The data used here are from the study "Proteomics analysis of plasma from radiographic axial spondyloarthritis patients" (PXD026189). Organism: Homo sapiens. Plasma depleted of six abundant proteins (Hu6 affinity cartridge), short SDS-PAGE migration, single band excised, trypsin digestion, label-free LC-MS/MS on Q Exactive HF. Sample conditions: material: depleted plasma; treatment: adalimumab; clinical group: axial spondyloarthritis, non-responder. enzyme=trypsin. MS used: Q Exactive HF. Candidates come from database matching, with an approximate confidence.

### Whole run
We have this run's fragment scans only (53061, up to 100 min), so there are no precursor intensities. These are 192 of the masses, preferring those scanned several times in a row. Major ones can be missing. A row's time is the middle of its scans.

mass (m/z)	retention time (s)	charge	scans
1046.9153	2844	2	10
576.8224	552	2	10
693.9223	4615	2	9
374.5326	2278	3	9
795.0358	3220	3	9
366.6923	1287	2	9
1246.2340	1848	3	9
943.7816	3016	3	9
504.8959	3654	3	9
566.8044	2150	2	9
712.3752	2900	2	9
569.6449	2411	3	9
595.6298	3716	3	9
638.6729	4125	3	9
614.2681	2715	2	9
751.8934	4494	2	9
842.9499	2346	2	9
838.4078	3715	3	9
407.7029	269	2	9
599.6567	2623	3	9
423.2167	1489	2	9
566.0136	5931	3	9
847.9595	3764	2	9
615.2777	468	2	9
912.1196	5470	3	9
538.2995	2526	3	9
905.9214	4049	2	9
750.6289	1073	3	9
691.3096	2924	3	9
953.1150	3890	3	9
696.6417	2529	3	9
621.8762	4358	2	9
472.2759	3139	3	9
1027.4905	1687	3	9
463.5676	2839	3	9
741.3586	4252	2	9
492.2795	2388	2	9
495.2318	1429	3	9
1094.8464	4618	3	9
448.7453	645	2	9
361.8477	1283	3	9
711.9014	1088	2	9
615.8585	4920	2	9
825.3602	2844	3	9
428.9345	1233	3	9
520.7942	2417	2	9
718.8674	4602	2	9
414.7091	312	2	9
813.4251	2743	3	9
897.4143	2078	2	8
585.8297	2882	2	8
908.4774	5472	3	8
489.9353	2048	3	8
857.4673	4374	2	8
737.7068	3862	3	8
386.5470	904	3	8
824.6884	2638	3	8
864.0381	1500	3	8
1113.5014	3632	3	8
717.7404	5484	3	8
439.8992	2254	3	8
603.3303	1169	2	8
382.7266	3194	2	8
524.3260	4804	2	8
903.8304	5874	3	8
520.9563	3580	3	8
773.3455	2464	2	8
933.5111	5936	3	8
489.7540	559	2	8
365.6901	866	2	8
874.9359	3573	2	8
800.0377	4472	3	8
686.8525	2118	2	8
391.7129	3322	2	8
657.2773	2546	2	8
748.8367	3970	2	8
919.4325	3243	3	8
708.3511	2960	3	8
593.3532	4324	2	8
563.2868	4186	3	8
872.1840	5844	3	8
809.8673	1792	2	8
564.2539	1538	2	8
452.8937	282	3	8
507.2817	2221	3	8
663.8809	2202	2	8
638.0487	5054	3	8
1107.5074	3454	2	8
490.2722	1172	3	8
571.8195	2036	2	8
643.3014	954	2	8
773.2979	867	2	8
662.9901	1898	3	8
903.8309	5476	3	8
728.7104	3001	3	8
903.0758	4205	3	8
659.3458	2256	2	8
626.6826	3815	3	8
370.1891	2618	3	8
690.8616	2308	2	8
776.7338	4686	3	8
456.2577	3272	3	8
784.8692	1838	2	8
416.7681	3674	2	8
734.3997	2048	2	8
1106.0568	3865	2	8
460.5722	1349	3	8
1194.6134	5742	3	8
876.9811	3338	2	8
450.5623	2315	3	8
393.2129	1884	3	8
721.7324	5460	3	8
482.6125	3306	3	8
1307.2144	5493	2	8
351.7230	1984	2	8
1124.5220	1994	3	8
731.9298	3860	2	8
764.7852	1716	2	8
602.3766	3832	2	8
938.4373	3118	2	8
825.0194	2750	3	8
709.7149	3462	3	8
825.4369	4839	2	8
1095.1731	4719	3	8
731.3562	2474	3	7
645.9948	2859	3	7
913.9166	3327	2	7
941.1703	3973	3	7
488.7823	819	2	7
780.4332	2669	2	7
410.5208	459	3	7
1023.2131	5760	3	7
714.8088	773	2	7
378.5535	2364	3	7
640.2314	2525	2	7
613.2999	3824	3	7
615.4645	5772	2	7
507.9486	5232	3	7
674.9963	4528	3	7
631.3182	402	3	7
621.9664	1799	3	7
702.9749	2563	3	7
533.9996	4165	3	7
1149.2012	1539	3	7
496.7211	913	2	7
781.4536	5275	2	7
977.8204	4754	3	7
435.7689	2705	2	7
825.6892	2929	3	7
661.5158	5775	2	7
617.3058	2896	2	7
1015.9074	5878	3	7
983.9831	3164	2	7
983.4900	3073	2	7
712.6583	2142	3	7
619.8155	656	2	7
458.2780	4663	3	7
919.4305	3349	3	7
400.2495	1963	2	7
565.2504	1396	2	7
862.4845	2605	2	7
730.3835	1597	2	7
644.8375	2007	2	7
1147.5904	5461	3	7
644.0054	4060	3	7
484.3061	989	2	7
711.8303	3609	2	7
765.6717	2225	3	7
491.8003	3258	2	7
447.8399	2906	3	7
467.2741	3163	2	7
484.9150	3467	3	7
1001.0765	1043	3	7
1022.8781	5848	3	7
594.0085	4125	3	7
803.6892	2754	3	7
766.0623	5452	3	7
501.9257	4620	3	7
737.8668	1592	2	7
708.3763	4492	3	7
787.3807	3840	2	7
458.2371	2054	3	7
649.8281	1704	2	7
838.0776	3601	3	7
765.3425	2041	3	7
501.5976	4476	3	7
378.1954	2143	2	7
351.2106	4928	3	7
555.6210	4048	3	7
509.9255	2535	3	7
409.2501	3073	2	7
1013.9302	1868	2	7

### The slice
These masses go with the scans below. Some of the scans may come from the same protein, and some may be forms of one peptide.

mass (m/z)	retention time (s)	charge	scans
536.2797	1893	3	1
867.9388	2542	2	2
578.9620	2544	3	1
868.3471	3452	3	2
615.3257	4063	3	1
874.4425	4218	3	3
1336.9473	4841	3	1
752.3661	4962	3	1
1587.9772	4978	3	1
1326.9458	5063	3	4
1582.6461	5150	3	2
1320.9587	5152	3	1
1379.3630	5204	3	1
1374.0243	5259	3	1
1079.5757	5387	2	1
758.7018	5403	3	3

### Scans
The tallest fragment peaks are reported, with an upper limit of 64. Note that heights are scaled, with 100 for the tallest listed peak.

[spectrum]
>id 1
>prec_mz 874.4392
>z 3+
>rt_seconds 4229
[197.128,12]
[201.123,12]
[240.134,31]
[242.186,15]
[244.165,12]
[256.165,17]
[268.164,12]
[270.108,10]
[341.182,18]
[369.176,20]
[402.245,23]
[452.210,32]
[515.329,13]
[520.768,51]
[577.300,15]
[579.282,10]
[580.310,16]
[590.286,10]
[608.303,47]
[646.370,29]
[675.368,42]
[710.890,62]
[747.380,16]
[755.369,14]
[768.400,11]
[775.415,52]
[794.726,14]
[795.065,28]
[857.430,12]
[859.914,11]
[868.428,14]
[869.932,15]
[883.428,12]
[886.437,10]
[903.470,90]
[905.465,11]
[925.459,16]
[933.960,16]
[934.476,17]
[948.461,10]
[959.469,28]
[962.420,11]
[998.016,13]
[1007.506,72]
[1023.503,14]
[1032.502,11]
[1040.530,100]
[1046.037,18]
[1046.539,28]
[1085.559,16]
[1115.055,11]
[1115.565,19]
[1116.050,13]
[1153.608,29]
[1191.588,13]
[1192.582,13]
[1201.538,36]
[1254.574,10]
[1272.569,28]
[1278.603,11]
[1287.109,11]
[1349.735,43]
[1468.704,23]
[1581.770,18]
Candidate sequences:
#1 QKPDGVFQE[Carbamidomethyl]DAPVIHQEMIGGLR - 70%
From: Complement C3 (C3, P01024), if the peptide is right
Identified fragments: 197.128 (int. PV); 240.134 (b2-NH3+); 268.164 (int. APV); 270.108 (int. PDG); 341.182 (int. KPD); 369.176 (int. PDGV); 402.245 (y4+); 452.210 (b4-NH3+); 515.329 (y5+); 520.768 (y9++); 577.300 (y10++); 608.303 (b6-NH3+); 646.370 (y6+); 675.368 (y12++); 710.890 (y13++); 755.369 (b7-NH3+); 768.400 (y14++); 775.415 (y7+); 859.914 (b15++); 868.428 (prec-H2O+++); 883.428 (b8-NH3+); 886.437 (y8-NH3+); 903.470 (y8+); 925.459 (y16++); 1023.503 (y9-NH3+); 1040.530 (y9+); 1153.608 (y10+); 1201.538 (b10+); 1254.574 (b11-H2O+); 1272.569 (b11+); 1349.735 (y12+); 1468.704 (b13+); 1581.770 (b14+)

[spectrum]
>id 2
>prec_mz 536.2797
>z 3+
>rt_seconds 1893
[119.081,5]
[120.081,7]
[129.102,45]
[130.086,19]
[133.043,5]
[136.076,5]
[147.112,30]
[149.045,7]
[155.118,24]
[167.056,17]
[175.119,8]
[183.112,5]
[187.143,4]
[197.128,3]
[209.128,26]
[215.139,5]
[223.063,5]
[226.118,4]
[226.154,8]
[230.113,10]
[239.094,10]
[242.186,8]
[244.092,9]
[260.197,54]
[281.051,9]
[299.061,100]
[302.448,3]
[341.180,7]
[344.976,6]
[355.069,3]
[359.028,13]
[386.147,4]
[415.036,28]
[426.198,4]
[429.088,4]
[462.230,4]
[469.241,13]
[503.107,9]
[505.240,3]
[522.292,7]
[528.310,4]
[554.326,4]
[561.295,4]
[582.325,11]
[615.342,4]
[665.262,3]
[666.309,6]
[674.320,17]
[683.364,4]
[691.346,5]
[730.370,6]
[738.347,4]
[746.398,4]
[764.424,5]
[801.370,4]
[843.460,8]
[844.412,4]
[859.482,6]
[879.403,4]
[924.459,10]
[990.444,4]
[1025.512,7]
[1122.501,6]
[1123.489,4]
Candidate sequences:
#1 [Delta:H(2)C(2)]-AKDQLTC[Carbamidomethyl]NKFDLK - 85%
From: Complement C3 (C3, P01024)
Identified fragments: 120.081 (imm. F); 129.102 (y1-H2O+); 130.086 (y1-NH3+); 133.043 (imm. C(cam)); 147.112 (y1+); 209.128 (b2-NH3+); 226.118 (b4-H2O++); 226.154 (b2+); 242.186 (y2-H2O+); 260.197 (y2+); 341.180 (b3+); 469.241 (b4+); 505.240 (int. NKFD); 522.292 (y4+); 554.326 (a5+); 561.295 (y9-NH3++); 582.325 (b5+); 674.320 (b11++); 683.364 (b6+); 691.346 (y11++); 764.424 (y6+); 924.459 (y7+); 1025.512 (y8+)

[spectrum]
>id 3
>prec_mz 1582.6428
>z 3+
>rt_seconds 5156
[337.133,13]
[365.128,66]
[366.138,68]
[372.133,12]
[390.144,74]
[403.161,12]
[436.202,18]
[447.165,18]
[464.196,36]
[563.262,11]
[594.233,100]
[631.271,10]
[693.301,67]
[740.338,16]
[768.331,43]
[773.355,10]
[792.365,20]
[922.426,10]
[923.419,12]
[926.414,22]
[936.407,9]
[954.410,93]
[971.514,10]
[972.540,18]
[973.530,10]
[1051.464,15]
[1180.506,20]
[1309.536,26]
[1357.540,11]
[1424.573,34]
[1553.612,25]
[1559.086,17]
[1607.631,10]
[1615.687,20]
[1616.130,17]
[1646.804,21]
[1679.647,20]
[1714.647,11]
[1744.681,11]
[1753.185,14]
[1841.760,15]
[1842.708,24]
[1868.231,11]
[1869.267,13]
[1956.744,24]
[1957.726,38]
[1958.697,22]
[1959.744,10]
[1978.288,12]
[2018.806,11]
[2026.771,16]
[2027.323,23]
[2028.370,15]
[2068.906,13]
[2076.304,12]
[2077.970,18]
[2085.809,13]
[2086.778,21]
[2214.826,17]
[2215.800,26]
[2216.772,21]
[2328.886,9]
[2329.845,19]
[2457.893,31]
Candidate sequences:
#1 DTWVEHWPEEDEC[Carbamidomethyl]Q[Deamidated]DEENQKQC[Carbamidomethyl]QDLGAFTESMVVFGC[Carbamidomethyl]PN with an M+1 precursor - 85%
From: Complement C3 (C3, P01024)
Identified fragments: 365.128 (int. FGC[Carbamidomethyl]); 372.133 (y3-H2O+); 390.144 (y3+); 403.161 (b3+); 447.165 (y4+); 464.196 (int. VFGC[Carbamidomethyl]); 594.233 (y5+); 631.271 (b5+); 693.301 (y6+); 740.338 (a6+); 768.331 (b6+); 792.365 (y7+); 923.419 (y8+); 926.414 (a7+); 936.407 (b7-H2O+); 954.410 (b7+); 1051.464 (b8+); 1180.506 (b9+); 1309.536 (b10+); 1357.540 (b21++); 1424.573 (b11+); 1553.612 (b12+); 1559.086 (b24++); 1679.647 (b27++); 1744.681 (b28-NH3++); 1753.185 (b28++); 1842.708 (b14+); 1868.231 (b30++); 1957.726 (b15+); 2086.778 (b16+); 2215.800 (b17+); 2329.845 (b18+); 2457.893 (b19+)

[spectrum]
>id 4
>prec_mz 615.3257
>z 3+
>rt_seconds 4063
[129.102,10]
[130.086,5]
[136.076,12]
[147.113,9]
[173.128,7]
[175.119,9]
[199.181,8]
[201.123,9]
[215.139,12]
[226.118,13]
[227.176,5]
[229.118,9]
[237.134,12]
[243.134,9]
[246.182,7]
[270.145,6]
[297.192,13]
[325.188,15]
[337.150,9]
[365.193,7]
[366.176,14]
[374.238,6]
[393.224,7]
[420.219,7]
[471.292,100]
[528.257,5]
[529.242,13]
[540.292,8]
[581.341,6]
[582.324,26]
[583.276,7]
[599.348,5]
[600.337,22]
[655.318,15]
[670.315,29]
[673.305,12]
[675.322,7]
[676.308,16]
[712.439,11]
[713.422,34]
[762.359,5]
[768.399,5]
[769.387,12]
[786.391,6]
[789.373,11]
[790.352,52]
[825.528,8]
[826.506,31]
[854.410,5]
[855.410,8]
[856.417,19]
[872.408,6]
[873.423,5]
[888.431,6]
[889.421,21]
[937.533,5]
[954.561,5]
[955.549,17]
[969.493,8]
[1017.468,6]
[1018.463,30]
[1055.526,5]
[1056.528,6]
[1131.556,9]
Candidate sequences:
#1 VHQ[Deamidated]YFNVELIQ[Deamidated]PGAVK - 75%
#2 VHQYFN[Deamidated]VELIQ[Deamidated]PGAVK - 15%
Positional isomers that this scan does not fully resolve.
From: Complement C3 (C3, P01024)
Identified fragments (top candidate): 129.102 (y1-H2O+); 130.086 (y1-NH3+); 136.076 (imm. Y); 147.113 (y1+); 199.181 (int. LI-CO); 201.123 (int. VE-CO); 215.139 (int. EL-CO); 226.118 (int. PGA); 227.176 (int. LI); 229.118 (int. VE); 237.134 (b2+); 243.134 (int. EL); 246.182 (y2+); 325.188 (int. PGAV); 366.176 (b3+); 374.238 (y4+); 471.292 (y5+); 529.242 (b4+); 600.337 (y6+); 676.308 (b5+); 713.422 (y7+); 762.359 (a6+); 790.352 (b6+); 826.506 (y8+); 889.421 (b7+); 937.533 (y9-H2O+); 955.549 (y9+); 1018.463 (b8+); 1131.556 (b9+)

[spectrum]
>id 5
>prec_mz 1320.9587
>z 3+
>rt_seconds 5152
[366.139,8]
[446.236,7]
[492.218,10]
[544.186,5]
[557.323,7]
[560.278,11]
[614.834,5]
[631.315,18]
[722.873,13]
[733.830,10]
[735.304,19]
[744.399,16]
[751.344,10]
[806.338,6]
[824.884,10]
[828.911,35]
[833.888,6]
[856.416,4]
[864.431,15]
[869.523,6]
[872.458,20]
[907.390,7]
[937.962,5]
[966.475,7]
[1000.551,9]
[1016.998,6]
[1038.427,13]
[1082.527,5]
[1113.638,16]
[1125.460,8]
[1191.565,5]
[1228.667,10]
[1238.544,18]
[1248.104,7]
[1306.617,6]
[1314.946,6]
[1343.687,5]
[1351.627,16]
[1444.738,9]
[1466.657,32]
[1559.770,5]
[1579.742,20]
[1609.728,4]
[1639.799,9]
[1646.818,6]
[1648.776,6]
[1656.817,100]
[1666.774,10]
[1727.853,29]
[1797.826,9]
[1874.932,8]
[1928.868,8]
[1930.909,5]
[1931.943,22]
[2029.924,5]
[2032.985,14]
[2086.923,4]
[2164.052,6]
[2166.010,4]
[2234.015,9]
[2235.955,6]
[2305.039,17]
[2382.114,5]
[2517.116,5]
Candidate sequences:
#1 YRGDQDATMSILDISMMTGFAPDTDDLKQLANGVDR - 99%
From: Complement C3 (C3, P01024)
Identified fragments: 446.236 (y4+); 492.218 (b4+); 544.186 (int. PDTDD); 557.323 (y10++); 560.278 (y5+); 614.834 (y11++); 631.315 (y6+); 722.873 (y13++); 733.830 (b13++); 735.304 (b6+); 744.399 (y7+); 806.338 (b7+); 824.884 (b15-H2O++); 828.911 (y15++); 833.888 (b15++); 864.431 (y16++); 872.458 (y8+); 907.390 (b8+); 937.962 (y17++); 966.475 (y18++); 1000.551 (y9+); 1016.998 (y19++); 1038.427 (b9+); 1082.527 (y20++); 1113.638 (y10+); 1125.460 (b10+); 1191.565 (y22++); 1228.667 (y11+); 1238.544 (b11+); 1248.104 (y23++); 1314.946 (prec-H2O+++); 1343.687 (y12+); 1351.627 (b12+); 1444.738 (y13+); 1466.657 (b13+); 1559.770 (y14+); 1579.742 (b14+); 1639.799 (y15-NH3+); 1648.776 (b15-H2O+); 1656.817 (y15+); 1666.774 (b15+); 1727.853 (y16+); 1797.826 (b16+); 1874.932 (y17+); 1928.868 (b17+); 1931.943 (y18+); 2029.924 (b18+); 2032.985 (y19+); 2086.923 (b19+); 2164.052 (y20+); 2234.015 (b20+); 2305.039 (b21+); 2382.114 (y22+); 2517.116 (b23+)

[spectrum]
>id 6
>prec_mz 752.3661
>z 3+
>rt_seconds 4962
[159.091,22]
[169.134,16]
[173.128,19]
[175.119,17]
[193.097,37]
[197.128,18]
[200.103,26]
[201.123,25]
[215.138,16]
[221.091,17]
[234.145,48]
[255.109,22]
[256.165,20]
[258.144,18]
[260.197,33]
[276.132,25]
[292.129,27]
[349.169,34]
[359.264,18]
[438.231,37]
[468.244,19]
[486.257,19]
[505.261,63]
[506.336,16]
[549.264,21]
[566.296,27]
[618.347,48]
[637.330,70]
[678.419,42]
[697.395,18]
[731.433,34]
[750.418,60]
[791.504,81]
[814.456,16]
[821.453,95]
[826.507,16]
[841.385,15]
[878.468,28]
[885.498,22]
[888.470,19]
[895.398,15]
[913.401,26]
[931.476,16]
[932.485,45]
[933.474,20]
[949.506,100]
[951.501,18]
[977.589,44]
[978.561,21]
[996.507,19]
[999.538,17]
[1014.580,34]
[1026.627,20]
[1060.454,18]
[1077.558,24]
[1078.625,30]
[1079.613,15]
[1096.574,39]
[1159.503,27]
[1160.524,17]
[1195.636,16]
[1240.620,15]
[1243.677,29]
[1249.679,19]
Candidate sequences:
#1 GYGSTQATFM[Oxidation]VFQALAQYQK - 99%
From: Complement C3 (C3, P01024)
Identified fragments: 193.097 (a2+); 221.091 (b2+); 256.165 (int. ALA); 258.144 (y2-NH3+); 438.231 (y3+); 549.264 (y4-NH3+); 566.296 (y4+); 637.330 (y5+); 750.418 (y6+); 821.453 (y7+); 895.398 (b9-H2O+); 913.401 (b9+); 932.485 (y8-NH3+); 949.506 (y8+); 1060.454 (b10+); 1096.574 (y9+); 1159.503 (b11+); 1195.636 (y10+)

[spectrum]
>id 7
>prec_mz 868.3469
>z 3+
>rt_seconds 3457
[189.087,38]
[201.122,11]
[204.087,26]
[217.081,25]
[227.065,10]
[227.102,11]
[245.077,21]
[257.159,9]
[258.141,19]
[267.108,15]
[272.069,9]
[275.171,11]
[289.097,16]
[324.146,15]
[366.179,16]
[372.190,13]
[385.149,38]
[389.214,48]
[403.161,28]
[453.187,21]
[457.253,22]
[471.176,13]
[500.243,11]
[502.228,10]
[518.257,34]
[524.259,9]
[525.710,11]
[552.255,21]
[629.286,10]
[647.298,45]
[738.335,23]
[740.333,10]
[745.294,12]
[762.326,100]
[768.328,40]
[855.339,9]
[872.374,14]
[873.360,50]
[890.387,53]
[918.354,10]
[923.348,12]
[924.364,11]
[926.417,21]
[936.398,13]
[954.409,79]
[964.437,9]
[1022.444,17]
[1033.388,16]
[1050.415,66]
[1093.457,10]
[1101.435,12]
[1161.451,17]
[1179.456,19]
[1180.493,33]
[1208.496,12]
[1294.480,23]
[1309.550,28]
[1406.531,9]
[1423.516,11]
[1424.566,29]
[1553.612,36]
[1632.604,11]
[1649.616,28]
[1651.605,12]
Candidate sequences:
#1 DTWVEHWPEEDEC[Carbamidomethyl]QDEENQK - 99%
From: Complement C3 (C3, P01024)
Identified fragments: 189.087 (a2+); 217.081 (b2+); 227.065 (int. ED-H2O); 227.102 (int. PE); 245.077 (int. ED); 257.159 (y2-H2O+); 258.141 (y2-NH3+); 267.108 (int. EH); 275.171 (y2+); 289.097 (int. C[Carbamidomethyl]Q); 324.146 (int. HW); 366.179 (int. VEH); 372.190 (y3-NH3+); 385.149 (b3-H2O+); 389.214 (y3+); 403.161 (b3+); 453.187 (int. EHW); 500.243 (y4-H2O+); 502.228 (b4+); 518.257 (y4+); 525.710 (y8++); 552.255 (int. WVEH); 629.286 (y5-H2O+); 647.298 (y5+); 740.333 (a6+); 745.294 (y6-NH3+); 762.326 (y6+); 768.328 (b6+); 872.374 (y7-H2O+); 873.360 (y7-NH3+); 890.387 (y7+); 918.354 (y14++); 926.417 (a7+); 936.398 (b7-H2O+); 954.409 (b7+); 1033.388 (y8-NH3+); 1050.415 (y8+); 1161.451 (y9-H2O+); 1179.456 (y9+); 1180.493 (b9+); 1294.480 (y10+); 1309.550 (b10+); 1423.516 (y11+); 1424.566 (b11+); 1553.612 (b12+); 1632.604 (y13-NH3+); 1649.616 (y13+)

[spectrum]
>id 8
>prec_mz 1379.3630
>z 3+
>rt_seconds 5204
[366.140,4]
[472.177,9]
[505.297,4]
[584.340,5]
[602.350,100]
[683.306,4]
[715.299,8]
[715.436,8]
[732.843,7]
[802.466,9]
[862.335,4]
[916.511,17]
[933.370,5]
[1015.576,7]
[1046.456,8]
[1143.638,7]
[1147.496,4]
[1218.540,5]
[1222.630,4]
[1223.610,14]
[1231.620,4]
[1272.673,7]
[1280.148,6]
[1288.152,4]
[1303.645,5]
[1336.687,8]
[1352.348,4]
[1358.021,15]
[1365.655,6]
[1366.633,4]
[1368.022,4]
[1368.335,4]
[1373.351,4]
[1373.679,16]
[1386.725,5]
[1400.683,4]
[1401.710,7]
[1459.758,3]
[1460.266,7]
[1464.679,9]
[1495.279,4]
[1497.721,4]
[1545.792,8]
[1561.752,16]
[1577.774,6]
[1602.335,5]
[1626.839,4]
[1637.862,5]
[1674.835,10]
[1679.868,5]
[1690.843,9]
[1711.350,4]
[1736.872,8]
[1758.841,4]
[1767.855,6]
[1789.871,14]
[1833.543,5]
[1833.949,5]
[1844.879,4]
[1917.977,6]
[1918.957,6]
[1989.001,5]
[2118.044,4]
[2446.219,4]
Candidate sequences:
#1 NNNEKDM[Oxidation]ALTAFVLISLQEAKDIC[Carbamidomethyl]EEQVNSLPGSITK - 90%
From: Complement C3 (C3, P01024)
Identified fragments: 472.177 (b4+); 505.297 (y5+); 584.340 (y6-H2O+); 602.350 (y6+); 683.306 (b12++); 715.299 (b6+); 715.436 (y7+); 732.843 (b13++); 802.466 (y8+); 862.335 (b7+); 916.511 (y9+); 933.370 (b8+); 1015.576 (y10+); 1046.456 (b9+); 1143.638 (y11+); 1147.496 (b10+); 1218.540 (b11+); 1223.610 (y22++); 1231.620 (b22++); 1272.673 (y12+); 1280.148 (y23++); 1288.152 (b23++); 1336.687 (y24++); 1358.021 (prec-CH4SO+++); 1373.351 (prec-H2O+++); 1373.679 (prec-NH3+++); 1400.683 (b13-CH4SO+); 1401.710 (y13+); 1459.758 (y26++); 1460.266 (y26++ isotope); 1464.679 (b13+); 1495.279 (y27++); 1545.792 (y28++); 1561.752 (y14+); 1577.774 (b14+); 1602.335 (y29++); 1626.839 (b15-CH4SO+); 1637.862 (y30++); 1674.835 (y15+); 1690.843 (b15+); 1758.841 (b31-H2O++); 1767.855 (b31++); 1789.871 (y16+); 1844.879 (b33++); 1917.977 (y17+); 1989.001 (y18+); 2118.044 (y19+); 2446.219 (y22+)

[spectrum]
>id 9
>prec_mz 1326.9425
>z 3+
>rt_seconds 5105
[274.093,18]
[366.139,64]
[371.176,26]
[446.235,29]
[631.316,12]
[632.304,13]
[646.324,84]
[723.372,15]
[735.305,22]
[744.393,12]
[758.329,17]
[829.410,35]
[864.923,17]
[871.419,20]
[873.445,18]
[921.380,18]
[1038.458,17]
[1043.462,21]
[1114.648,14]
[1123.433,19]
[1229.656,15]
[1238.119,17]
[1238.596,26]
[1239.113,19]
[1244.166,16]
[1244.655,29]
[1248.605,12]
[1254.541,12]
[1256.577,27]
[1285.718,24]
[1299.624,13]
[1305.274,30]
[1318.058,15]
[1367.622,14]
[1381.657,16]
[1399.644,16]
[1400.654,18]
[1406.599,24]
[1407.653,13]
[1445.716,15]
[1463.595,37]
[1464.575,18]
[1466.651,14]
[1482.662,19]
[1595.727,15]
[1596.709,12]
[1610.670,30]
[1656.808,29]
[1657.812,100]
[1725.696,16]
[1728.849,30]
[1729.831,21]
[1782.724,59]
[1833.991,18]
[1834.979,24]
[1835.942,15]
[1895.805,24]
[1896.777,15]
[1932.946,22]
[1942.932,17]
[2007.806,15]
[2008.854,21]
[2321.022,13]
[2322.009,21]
Candidate sequences:
#1 YRGDQDATM[Oxidation]SILDISMMTGFAPDTDDLKQ[Deamidated]LANGVDR with an M+1 precursor - 90%
From: Complement C3 (C3, P01024)
Identified fragments: 446.235 (y4+); 631.316 (y6+); 723.372 (y13++); 735.305 (b6+); 744.393 (y7+); 829.410 (y15++); 864.923 (y16++); 873.445 (y8+); 1043.462 (b19-NH3++); 1123.433 (b10-H2O+); 1229.656 (y11+); 1248.605 (y23++); 1254.541 (b11+); 1305.274 (prec-CH4SO+++); 1367.622 (b12+); 1445.716 (y13+); 1482.662 (b13+); 1595.727 (b14+); 1657.812 (y15+); 1728.849 (y16+); 1932.946 (y18+); 2321.022 (b21+); 2322.009 (b21+ isotope)

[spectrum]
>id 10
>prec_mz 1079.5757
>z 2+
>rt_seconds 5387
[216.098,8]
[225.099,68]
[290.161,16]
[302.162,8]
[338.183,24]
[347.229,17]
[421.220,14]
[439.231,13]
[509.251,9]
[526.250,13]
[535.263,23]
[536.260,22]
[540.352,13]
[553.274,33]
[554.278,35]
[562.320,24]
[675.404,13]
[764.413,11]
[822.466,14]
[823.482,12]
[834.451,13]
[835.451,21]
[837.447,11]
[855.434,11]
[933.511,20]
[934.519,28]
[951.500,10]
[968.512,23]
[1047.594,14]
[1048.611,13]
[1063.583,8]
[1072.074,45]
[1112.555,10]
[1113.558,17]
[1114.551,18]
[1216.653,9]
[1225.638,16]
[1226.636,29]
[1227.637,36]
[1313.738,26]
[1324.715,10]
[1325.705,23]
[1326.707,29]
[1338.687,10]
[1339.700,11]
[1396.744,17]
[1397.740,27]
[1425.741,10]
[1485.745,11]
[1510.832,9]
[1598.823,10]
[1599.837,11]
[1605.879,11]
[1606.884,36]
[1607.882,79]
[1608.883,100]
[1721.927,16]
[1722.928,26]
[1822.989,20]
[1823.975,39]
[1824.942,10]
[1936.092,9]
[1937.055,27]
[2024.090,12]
Candidate sequences: none found
Part of the spectrum fits: HSITNPLAVLC[Carbamidomethyl]EFISQSIK (2+), giving 225.099 (b2+); 338.183 (b3+); 347.229 (y3+); 439.231 (b4+); 553.274 (b5+); 562.320 (y5+); 675.404 (y6+); 822.466 (y7+); 834.451 (b8+); 933.511 (b9+)

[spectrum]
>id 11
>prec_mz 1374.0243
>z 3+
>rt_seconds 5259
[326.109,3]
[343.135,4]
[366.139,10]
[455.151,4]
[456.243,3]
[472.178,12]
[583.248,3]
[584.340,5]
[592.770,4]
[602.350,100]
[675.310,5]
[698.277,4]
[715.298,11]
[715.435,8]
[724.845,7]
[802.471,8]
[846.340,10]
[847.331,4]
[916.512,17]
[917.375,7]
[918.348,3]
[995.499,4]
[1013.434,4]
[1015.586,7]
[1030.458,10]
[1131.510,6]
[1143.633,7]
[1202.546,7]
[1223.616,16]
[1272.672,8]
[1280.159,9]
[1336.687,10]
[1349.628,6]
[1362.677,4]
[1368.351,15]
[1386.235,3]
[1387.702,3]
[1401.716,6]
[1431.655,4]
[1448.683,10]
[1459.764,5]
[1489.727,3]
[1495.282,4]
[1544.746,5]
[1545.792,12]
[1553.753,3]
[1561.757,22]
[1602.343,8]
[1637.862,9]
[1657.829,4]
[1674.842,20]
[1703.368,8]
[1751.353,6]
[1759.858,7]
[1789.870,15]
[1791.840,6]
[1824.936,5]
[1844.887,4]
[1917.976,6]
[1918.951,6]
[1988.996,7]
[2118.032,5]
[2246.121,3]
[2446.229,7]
Compared with scan 8, this peptide measures about 16.02 Da lighter. The peaks in common include that scan's y18+, y19+, y24++, y26++, y27++, y28++, y29++ and y30++. Moved by the same mass, divided by the ion's charge: scan 8's b8+ to 917.375, b9+ to 1030.458, b11+ to 1202.546, b12++ to 675.310, b13+ to 1448.683.
Candidate sequences:
#1 NNNEKDMALTAFVLISLQEAKDIC[Carbamidomethyl]EEQVNSLPGSITK - 99%
From: Complement C3 (C3, P01024)
Identified fragments: 326.109 (b3-NH3+); 343.135 (b3+); 455.151 (b4-NH3+); 456.243 (int. PGSIT); 472.178 (b4+); 583.248 (b5-NH3+); 584.340 (y6-H2O+); 592.770 (b11-H2O++); 602.350 (y6+); 675.310 (b12++); 698.277 (b6-NH3+); 715.298 (b6+); 715.435 (y7+); 724.845 (b13++); 802.471 (y8+); 846.340 (b7+); 916.512 (y9+); 917.375 (b8+); 1013.434 (b9-NH3+); 1015.586 (y10+); 1030.458 (b9+); 1131.510 (b10+); 1143.633 (y11+); 1202.546 (b11+); 1223.616 (b22++); 1272.672 (y12+); 1280.159 (b23++); 1336.687 (y24++); 1349.628 (b12+); 1368.351 (prec-NH3+++); 1386.235 (y25++); 1401.716 (y13+); 1431.655 (b13-NH3+); 1448.683 (b13+); 1459.764 (y26++); 1495.282 (y27++); 1544.746 (b14-NH3+); 1545.792 (y28++); 1561.757 (b14+); 1602.343 (y29++); 1637.862 (y30++); 1657.829 (b15-NH3+); 1674.842 (b15+); 1703.368 (y31++); 1751.353 (b31-NH3++); 1759.858 (b31++); 1789.870 (y16+); 1824.936 (y33++); 1917.976 (y17+); 1988.996 (y18+); 2118.032 (y19+); 2246.121 (y20+); 2446.229 (b22+)

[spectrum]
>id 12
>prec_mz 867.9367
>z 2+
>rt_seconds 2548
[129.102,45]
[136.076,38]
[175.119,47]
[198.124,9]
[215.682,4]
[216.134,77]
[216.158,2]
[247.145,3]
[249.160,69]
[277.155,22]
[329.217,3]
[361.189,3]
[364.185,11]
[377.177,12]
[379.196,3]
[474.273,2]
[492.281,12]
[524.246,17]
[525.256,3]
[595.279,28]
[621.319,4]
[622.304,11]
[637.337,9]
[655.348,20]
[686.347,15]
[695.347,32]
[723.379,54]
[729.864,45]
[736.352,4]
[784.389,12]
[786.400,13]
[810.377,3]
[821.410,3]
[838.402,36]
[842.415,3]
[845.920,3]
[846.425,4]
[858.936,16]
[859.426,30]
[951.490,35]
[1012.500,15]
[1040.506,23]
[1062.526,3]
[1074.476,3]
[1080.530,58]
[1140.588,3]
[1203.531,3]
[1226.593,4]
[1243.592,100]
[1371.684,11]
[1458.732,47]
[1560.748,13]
Candidate sequences:
#1 YISKYELDKAFSDR - 99%
From: Complement C3 (C3, P01024)
Identified fragments: 136.076 (imm. Y); 175.119 (y1+); 198.124 (int. SK-H2O); 216.134 (int. SK); 249.160 (a2+); 277.155 (b2+); 329.217 (int. ISK); 361.189 (int. SKY-H2O); 364.185 (b3+); 377.177 (y3+); 379.196 (int. SKY); 474.273 (b4-H2O+); 492.281 (b4+); 524.246 (y4+); 595.279 (y5+); 622.304 (y10++); 637.337 (b5-H2O+); 655.348 (b5+); 686.347 (y11++); 723.379 (y6+); 729.864 (y12++); 784.389 (b6+); 786.400 (y13++); 838.402 (y7+); 858.936 (prec-H2O++); 859.426 (prec-NH3++); 951.490 (y8+); 1012.500 (b8+); 1062.526 (y9-H2O+); 1080.530 (y9+); 1140.588 (b9+); 1243.592 (y10+); 1371.684 (y11+); 1458.732 (y12+); 1560.748 (b13+)

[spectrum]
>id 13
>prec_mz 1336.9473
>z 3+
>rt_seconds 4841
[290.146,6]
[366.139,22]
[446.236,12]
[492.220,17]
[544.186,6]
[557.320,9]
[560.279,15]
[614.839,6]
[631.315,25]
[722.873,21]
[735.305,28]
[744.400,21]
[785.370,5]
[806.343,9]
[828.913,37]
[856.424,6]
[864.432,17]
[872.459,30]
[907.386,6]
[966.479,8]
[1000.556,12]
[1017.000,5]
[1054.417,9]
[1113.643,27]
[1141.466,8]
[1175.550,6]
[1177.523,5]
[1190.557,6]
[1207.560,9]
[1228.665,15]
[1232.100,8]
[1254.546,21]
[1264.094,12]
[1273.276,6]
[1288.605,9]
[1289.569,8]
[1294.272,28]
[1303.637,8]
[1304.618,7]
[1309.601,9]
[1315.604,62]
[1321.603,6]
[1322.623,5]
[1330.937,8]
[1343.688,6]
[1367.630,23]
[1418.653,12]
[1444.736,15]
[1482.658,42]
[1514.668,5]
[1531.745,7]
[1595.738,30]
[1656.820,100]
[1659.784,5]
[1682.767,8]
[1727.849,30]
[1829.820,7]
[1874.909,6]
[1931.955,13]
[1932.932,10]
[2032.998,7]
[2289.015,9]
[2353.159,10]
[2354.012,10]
Candidate sequences:
#1 YRGDQDATM[Oxidation]SILDISMM[Dioxidation]TGFAPDTDDLKQLANGVDR - 45%
#2 YRGDQDATM[Oxidation]SILDISM[Dioxidation]MTGFAPDTDDLKQLANGVDR - 40%
Positional isomers that this scan does not fully resolve.
From: Complement C3 (C3, P01024)
Identified fragments (top candidate): 290.146 (y2+); 446.236 (y4+); 492.220 (b4+); 544.186 (int. PDTDD); 557.320 (y10++); 560.279 (y5+); 614.839 (y11++); 631.315 (y6+); 722.873 (y13++); 735.305 (b6+); 744.400 (y7+); 806.343 (b7+); 828.913 (y15++); 864.432 (y16++); 872.459 (y8+); 907.386 (b8+); 966.479 (y18++); 1000.556 (y9+); 1017.000 (y19++); 1054.417 (b9+); 1113.643 (y10+); 1141.466 (b10+); 1207.560 (y22++); 1228.665 (y11+); 1254.546 (b11+); 1264.094 (y23++); 1303.637 (b12-CH4SO+); 1321.603 (y24++); 1330.937 (prec-H2O+++); 1343.688 (y12+); 1367.630 (b12+); 1418.653 (b13-CH4SO+); 1444.736 (y13+); 1482.658 (b13+); 1531.745 (b14-CH4SO+); 1595.738 (b14+); 1656.820 (y15+); 1682.767 (b15+); 1727.849 (y16+); 1874.909 (y17+); 1931.955 (y18+); 2032.998 (y19+); 2289.015 (b21-CH4SO+)

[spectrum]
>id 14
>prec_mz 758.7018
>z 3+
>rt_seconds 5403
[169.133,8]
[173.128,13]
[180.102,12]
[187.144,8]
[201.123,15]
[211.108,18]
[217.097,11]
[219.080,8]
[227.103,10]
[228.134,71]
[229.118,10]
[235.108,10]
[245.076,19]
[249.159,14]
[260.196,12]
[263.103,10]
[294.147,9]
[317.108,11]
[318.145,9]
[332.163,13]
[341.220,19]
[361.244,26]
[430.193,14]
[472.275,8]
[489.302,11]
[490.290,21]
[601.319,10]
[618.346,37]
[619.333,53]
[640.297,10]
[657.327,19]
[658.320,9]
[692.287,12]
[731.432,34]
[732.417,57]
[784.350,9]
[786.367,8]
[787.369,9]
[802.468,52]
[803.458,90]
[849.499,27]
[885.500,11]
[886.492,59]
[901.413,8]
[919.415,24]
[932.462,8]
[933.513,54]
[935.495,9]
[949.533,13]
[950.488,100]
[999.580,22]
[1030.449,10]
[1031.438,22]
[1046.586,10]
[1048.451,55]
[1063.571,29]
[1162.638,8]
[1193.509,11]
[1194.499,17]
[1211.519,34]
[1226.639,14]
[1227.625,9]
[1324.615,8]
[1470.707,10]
Candidate sequences:
#1 VQLSNDFDEYIM[Oxidation]AIEQ[Deamidated]TIK - 98%
From: Complement C3 (C3, P01024)
Identified fragments: 173.128 (int. LS-CO); 201.123 (int. LS); 211.108 (b2-NH3+); 219.080 (int. M[Oxidation]A); 228.134 (b2+); 235.108 (int. DF-CO); 245.076 (int. DE); 260.196 (y2+); 263.103 (int. DF); 317.108 (int. SND); 332.163 (int. IM[Oxidation]A); 341.220 (b3+); 361.244 (y3+); 430.193 (int. LSND); 472.275 (y4-H2O+); 490.290 (y4+); 601.319 (y5-H2O+); 619.333 (y5+); 640.297 (b6-NH3+); 657.327 (b6+); 732.417 (y6+); 786.367 (b7-H2O+); 787.369 (b7-NH3+); 803.458 (y7+); 886.492 (y8-CH4SO+); 901.413 (b8-H2O+); 919.415 (b8+); 932.462 (y8-H2O+); 950.488 (y8+); 999.580 (y9-CH4SO+); 1030.449 (b9-H2O+); 1031.438 (b9-NH3+); 1048.451 (b9+); 1063.571 (y9+); 1162.638 (y10-CH4SO+); 1193.509 (b10-H2O+); 1194.499 (b10-NH3+); 1211.519 (b10+); 1226.639 (y10+); 1324.615 (b11+); 1470.707 (y12+)

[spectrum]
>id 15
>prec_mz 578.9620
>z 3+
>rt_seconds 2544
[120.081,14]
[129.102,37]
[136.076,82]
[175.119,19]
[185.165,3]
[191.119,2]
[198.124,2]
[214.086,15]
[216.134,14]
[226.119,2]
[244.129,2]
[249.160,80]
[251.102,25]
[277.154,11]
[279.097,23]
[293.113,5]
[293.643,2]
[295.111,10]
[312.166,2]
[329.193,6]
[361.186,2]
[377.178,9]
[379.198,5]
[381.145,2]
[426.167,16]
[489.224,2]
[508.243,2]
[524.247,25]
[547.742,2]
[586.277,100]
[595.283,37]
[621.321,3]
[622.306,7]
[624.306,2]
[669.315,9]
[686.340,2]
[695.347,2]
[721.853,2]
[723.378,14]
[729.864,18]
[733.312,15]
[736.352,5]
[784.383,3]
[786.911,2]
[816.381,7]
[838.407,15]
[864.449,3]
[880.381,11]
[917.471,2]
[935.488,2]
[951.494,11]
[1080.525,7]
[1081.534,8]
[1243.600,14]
Same neutral mass as scan 12, in a different charge state and at about the same time. The peaks in common include that scan's y6+, y7+, y8+, y9+, y10+, y10++, y11++ and y12++.
Candidate sequences:
#1 YISKYELDKAFSDR - 99%
From: Complement C3 (C3, P01024)
Identified fragments: 120.081 (imm. F); 136.076 (imm. Y); 175.119 (y1+); 198.124 (int. SK-H2O); 216.134 (int. SK); 244.129 (int. DK); 249.160 (a2+); 277.154 (b2+); 293.113 (int. YE); 361.186 (int. SKY-H2O); 377.178 (y3+); 379.198 (int. SKY); 508.243 (int. SKYE); 524.247 (y4+); 595.283 (y5+); 622.306 (y10++); 686.340 (y11++); 723.378 (y6+); 729.864 (y12++); 784.383 (b6+); 838.407 (y7+); 951.494 (y8+); 1080.525 (y9+); 1081.534 (y9+ isotope); 1243.600 (y10+)
Probable co-eluting peptide: DYFM[Oxidation]PC[Carbamidomethyl]PGR (2+), giving 279.097 (b2+); 329.193 (y3+); 426.167 (b3+); 489.224 (y4+); 586.277 (y5+); 733.312 (y6+); 880.381 (y7+)

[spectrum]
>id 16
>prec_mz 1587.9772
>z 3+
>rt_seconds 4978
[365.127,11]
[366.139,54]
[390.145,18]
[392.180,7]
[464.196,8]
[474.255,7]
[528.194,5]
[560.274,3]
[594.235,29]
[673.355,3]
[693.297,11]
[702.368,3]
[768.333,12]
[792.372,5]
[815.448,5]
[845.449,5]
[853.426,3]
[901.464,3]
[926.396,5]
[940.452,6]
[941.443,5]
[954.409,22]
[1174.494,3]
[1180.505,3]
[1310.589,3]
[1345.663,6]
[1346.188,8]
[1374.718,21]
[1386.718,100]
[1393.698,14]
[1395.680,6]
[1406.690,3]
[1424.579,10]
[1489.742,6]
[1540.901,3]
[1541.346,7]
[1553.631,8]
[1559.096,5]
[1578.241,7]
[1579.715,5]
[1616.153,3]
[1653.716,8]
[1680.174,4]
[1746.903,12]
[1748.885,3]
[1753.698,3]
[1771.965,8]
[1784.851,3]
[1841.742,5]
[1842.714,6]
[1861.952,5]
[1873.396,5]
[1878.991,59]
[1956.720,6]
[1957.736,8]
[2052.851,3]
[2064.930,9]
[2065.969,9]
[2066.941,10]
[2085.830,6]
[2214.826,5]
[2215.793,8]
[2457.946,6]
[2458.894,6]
Candidate sequences:
#1 DTWVEHWPEEDEC[Carbamidomethyl]QDEEN[Deamidated]QKQC[Carbamidomethyl]QDLGAFTESM[Oxidation]VVFGC[Carbamidomethyl]PN with an M+1 precursor - 40%
#2 DTWVEHWPEEDEC[Carbamidomethyl]Q[Deamidated]DEENQKQC[Carbamidomethyl]QDLGAFTESM[Oxidation]VVFGC[Carbamidomethyl]PN with an M+1 precursor - 25%
#3 DTWVEHWPEEDEC[Carbamidomethyl]Q[Deamidated]DEENQ[Deamidated]KQC[Carbamidomethyl]QDLGAFTESM[Oxidation]VVFGC[Carbamidomethyl]PN - 10%
#4 DTWVEHWPEEDEC[Carbamidomethyl]Q[Deamidated]DEEN[Deamidated]QKQC[Carbamidomethyl]QDLGAFTESM[Oxidation]VVFGC[Carbamidomethyl]PN - 5%
From: Complement C3 (C3, P01024), if the peptide is right
Identified fragments (top candidate): 365.127 (int. FGC[Carbamidomethyl]); 390.145 (y3+); 464.196 (int. VFGC[Carbamidomethyl]); 594.235 (y5+); 693.297 (y6+); 768.333 (b6+); 792.372 (y7+); 954.409 (b7+); 1180.505 (b9+); 1424.579 (b11+); 1553.631 (b12+); 1559.096 (b24++); 1956.720 (b15+); 1957.736 (b15+ isotope); 2214.826 (b17+)

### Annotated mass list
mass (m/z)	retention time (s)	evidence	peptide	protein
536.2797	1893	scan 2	[Delta:H(2)C(2)]-AKDQLTC[Carbamidomethyl]NKFDLK	C3
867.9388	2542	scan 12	YISKYELDKAFSDR	C3
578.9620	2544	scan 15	YISKYELDKAFSDR	C3
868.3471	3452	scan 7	DTWVEHWPEEDEC[Carbamidomethyl]QDEENQK	C3
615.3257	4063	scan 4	VHQ[Deamidated]YFNVELIQ[Deamidated]PGAVK (site uncertain)	C3
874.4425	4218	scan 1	QKPDGVFQE[Carbamidomethyl]DAPVIHQEMIGGLR (uncertain)	C3, if the peptide is right
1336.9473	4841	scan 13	YRGDQDATM[Oxidation]SILDISMM[Dioxidation]TGFAPDTDDLKQLANGVDR (site uncertain)	C3
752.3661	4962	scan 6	GYGSTQATFM[Oxidation]VFQALAQYQK	C3
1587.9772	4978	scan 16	DTWVEHWPEEDEC[Carbamidomethyl]QDEEN[Deamidated]QKQC[Carbamidomethyl]QDLGAFTESM[Oxidation]VVFGC[Carbamidomethyl]PN with an M+1 precursor (only a guess)	C3, if the peptide is right
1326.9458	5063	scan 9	YRGDQDATM[Oxidation]SILDISMMTGFAPDTDDLKQ[Deamidated]LANGVDR with an M+1 precursor	C3
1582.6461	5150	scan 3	DTWVEHWPEEDEC[Carbamidomethyl]Q[Deamidated]DEENQKQC[Carbamidomethyl]QDLGAFTESMVVFGC[Carbamidomethyl]PN with an M+1 precursor	C3
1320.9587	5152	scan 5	YRGDQDATMSILDISMMTGFAPDTDDLKQLANGVDR	C3
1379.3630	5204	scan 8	NNNEKDM[Oxidation]ALTAFVLISLQEAKDIC[Carbamidomethyl]EEQVNSLPGSITK	C3
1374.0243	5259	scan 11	NNNEKDMALTAFVLISLQEAKDIC[Carbamidomethyl]EEQVNSLPGSITK	C3
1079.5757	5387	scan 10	unlabelled	-
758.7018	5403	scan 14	VQLSNDFDEYIM[Oxidation]AIEQ[Deamidated]TIK	C3

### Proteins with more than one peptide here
- Scans 2, 3, 4, 5, 6, 7, 8, 9, 11, 12, 13, 14 and 15: 9 peptides of Complement C3 (C3, P01024). These scans cover residues 1135-1171, 1265-1284, 1352-1364, 1392-1441, 1463-1478, 1552-1570 and 1625-1663 of its 1663 residues. Scans 1 and 16 may belong here too.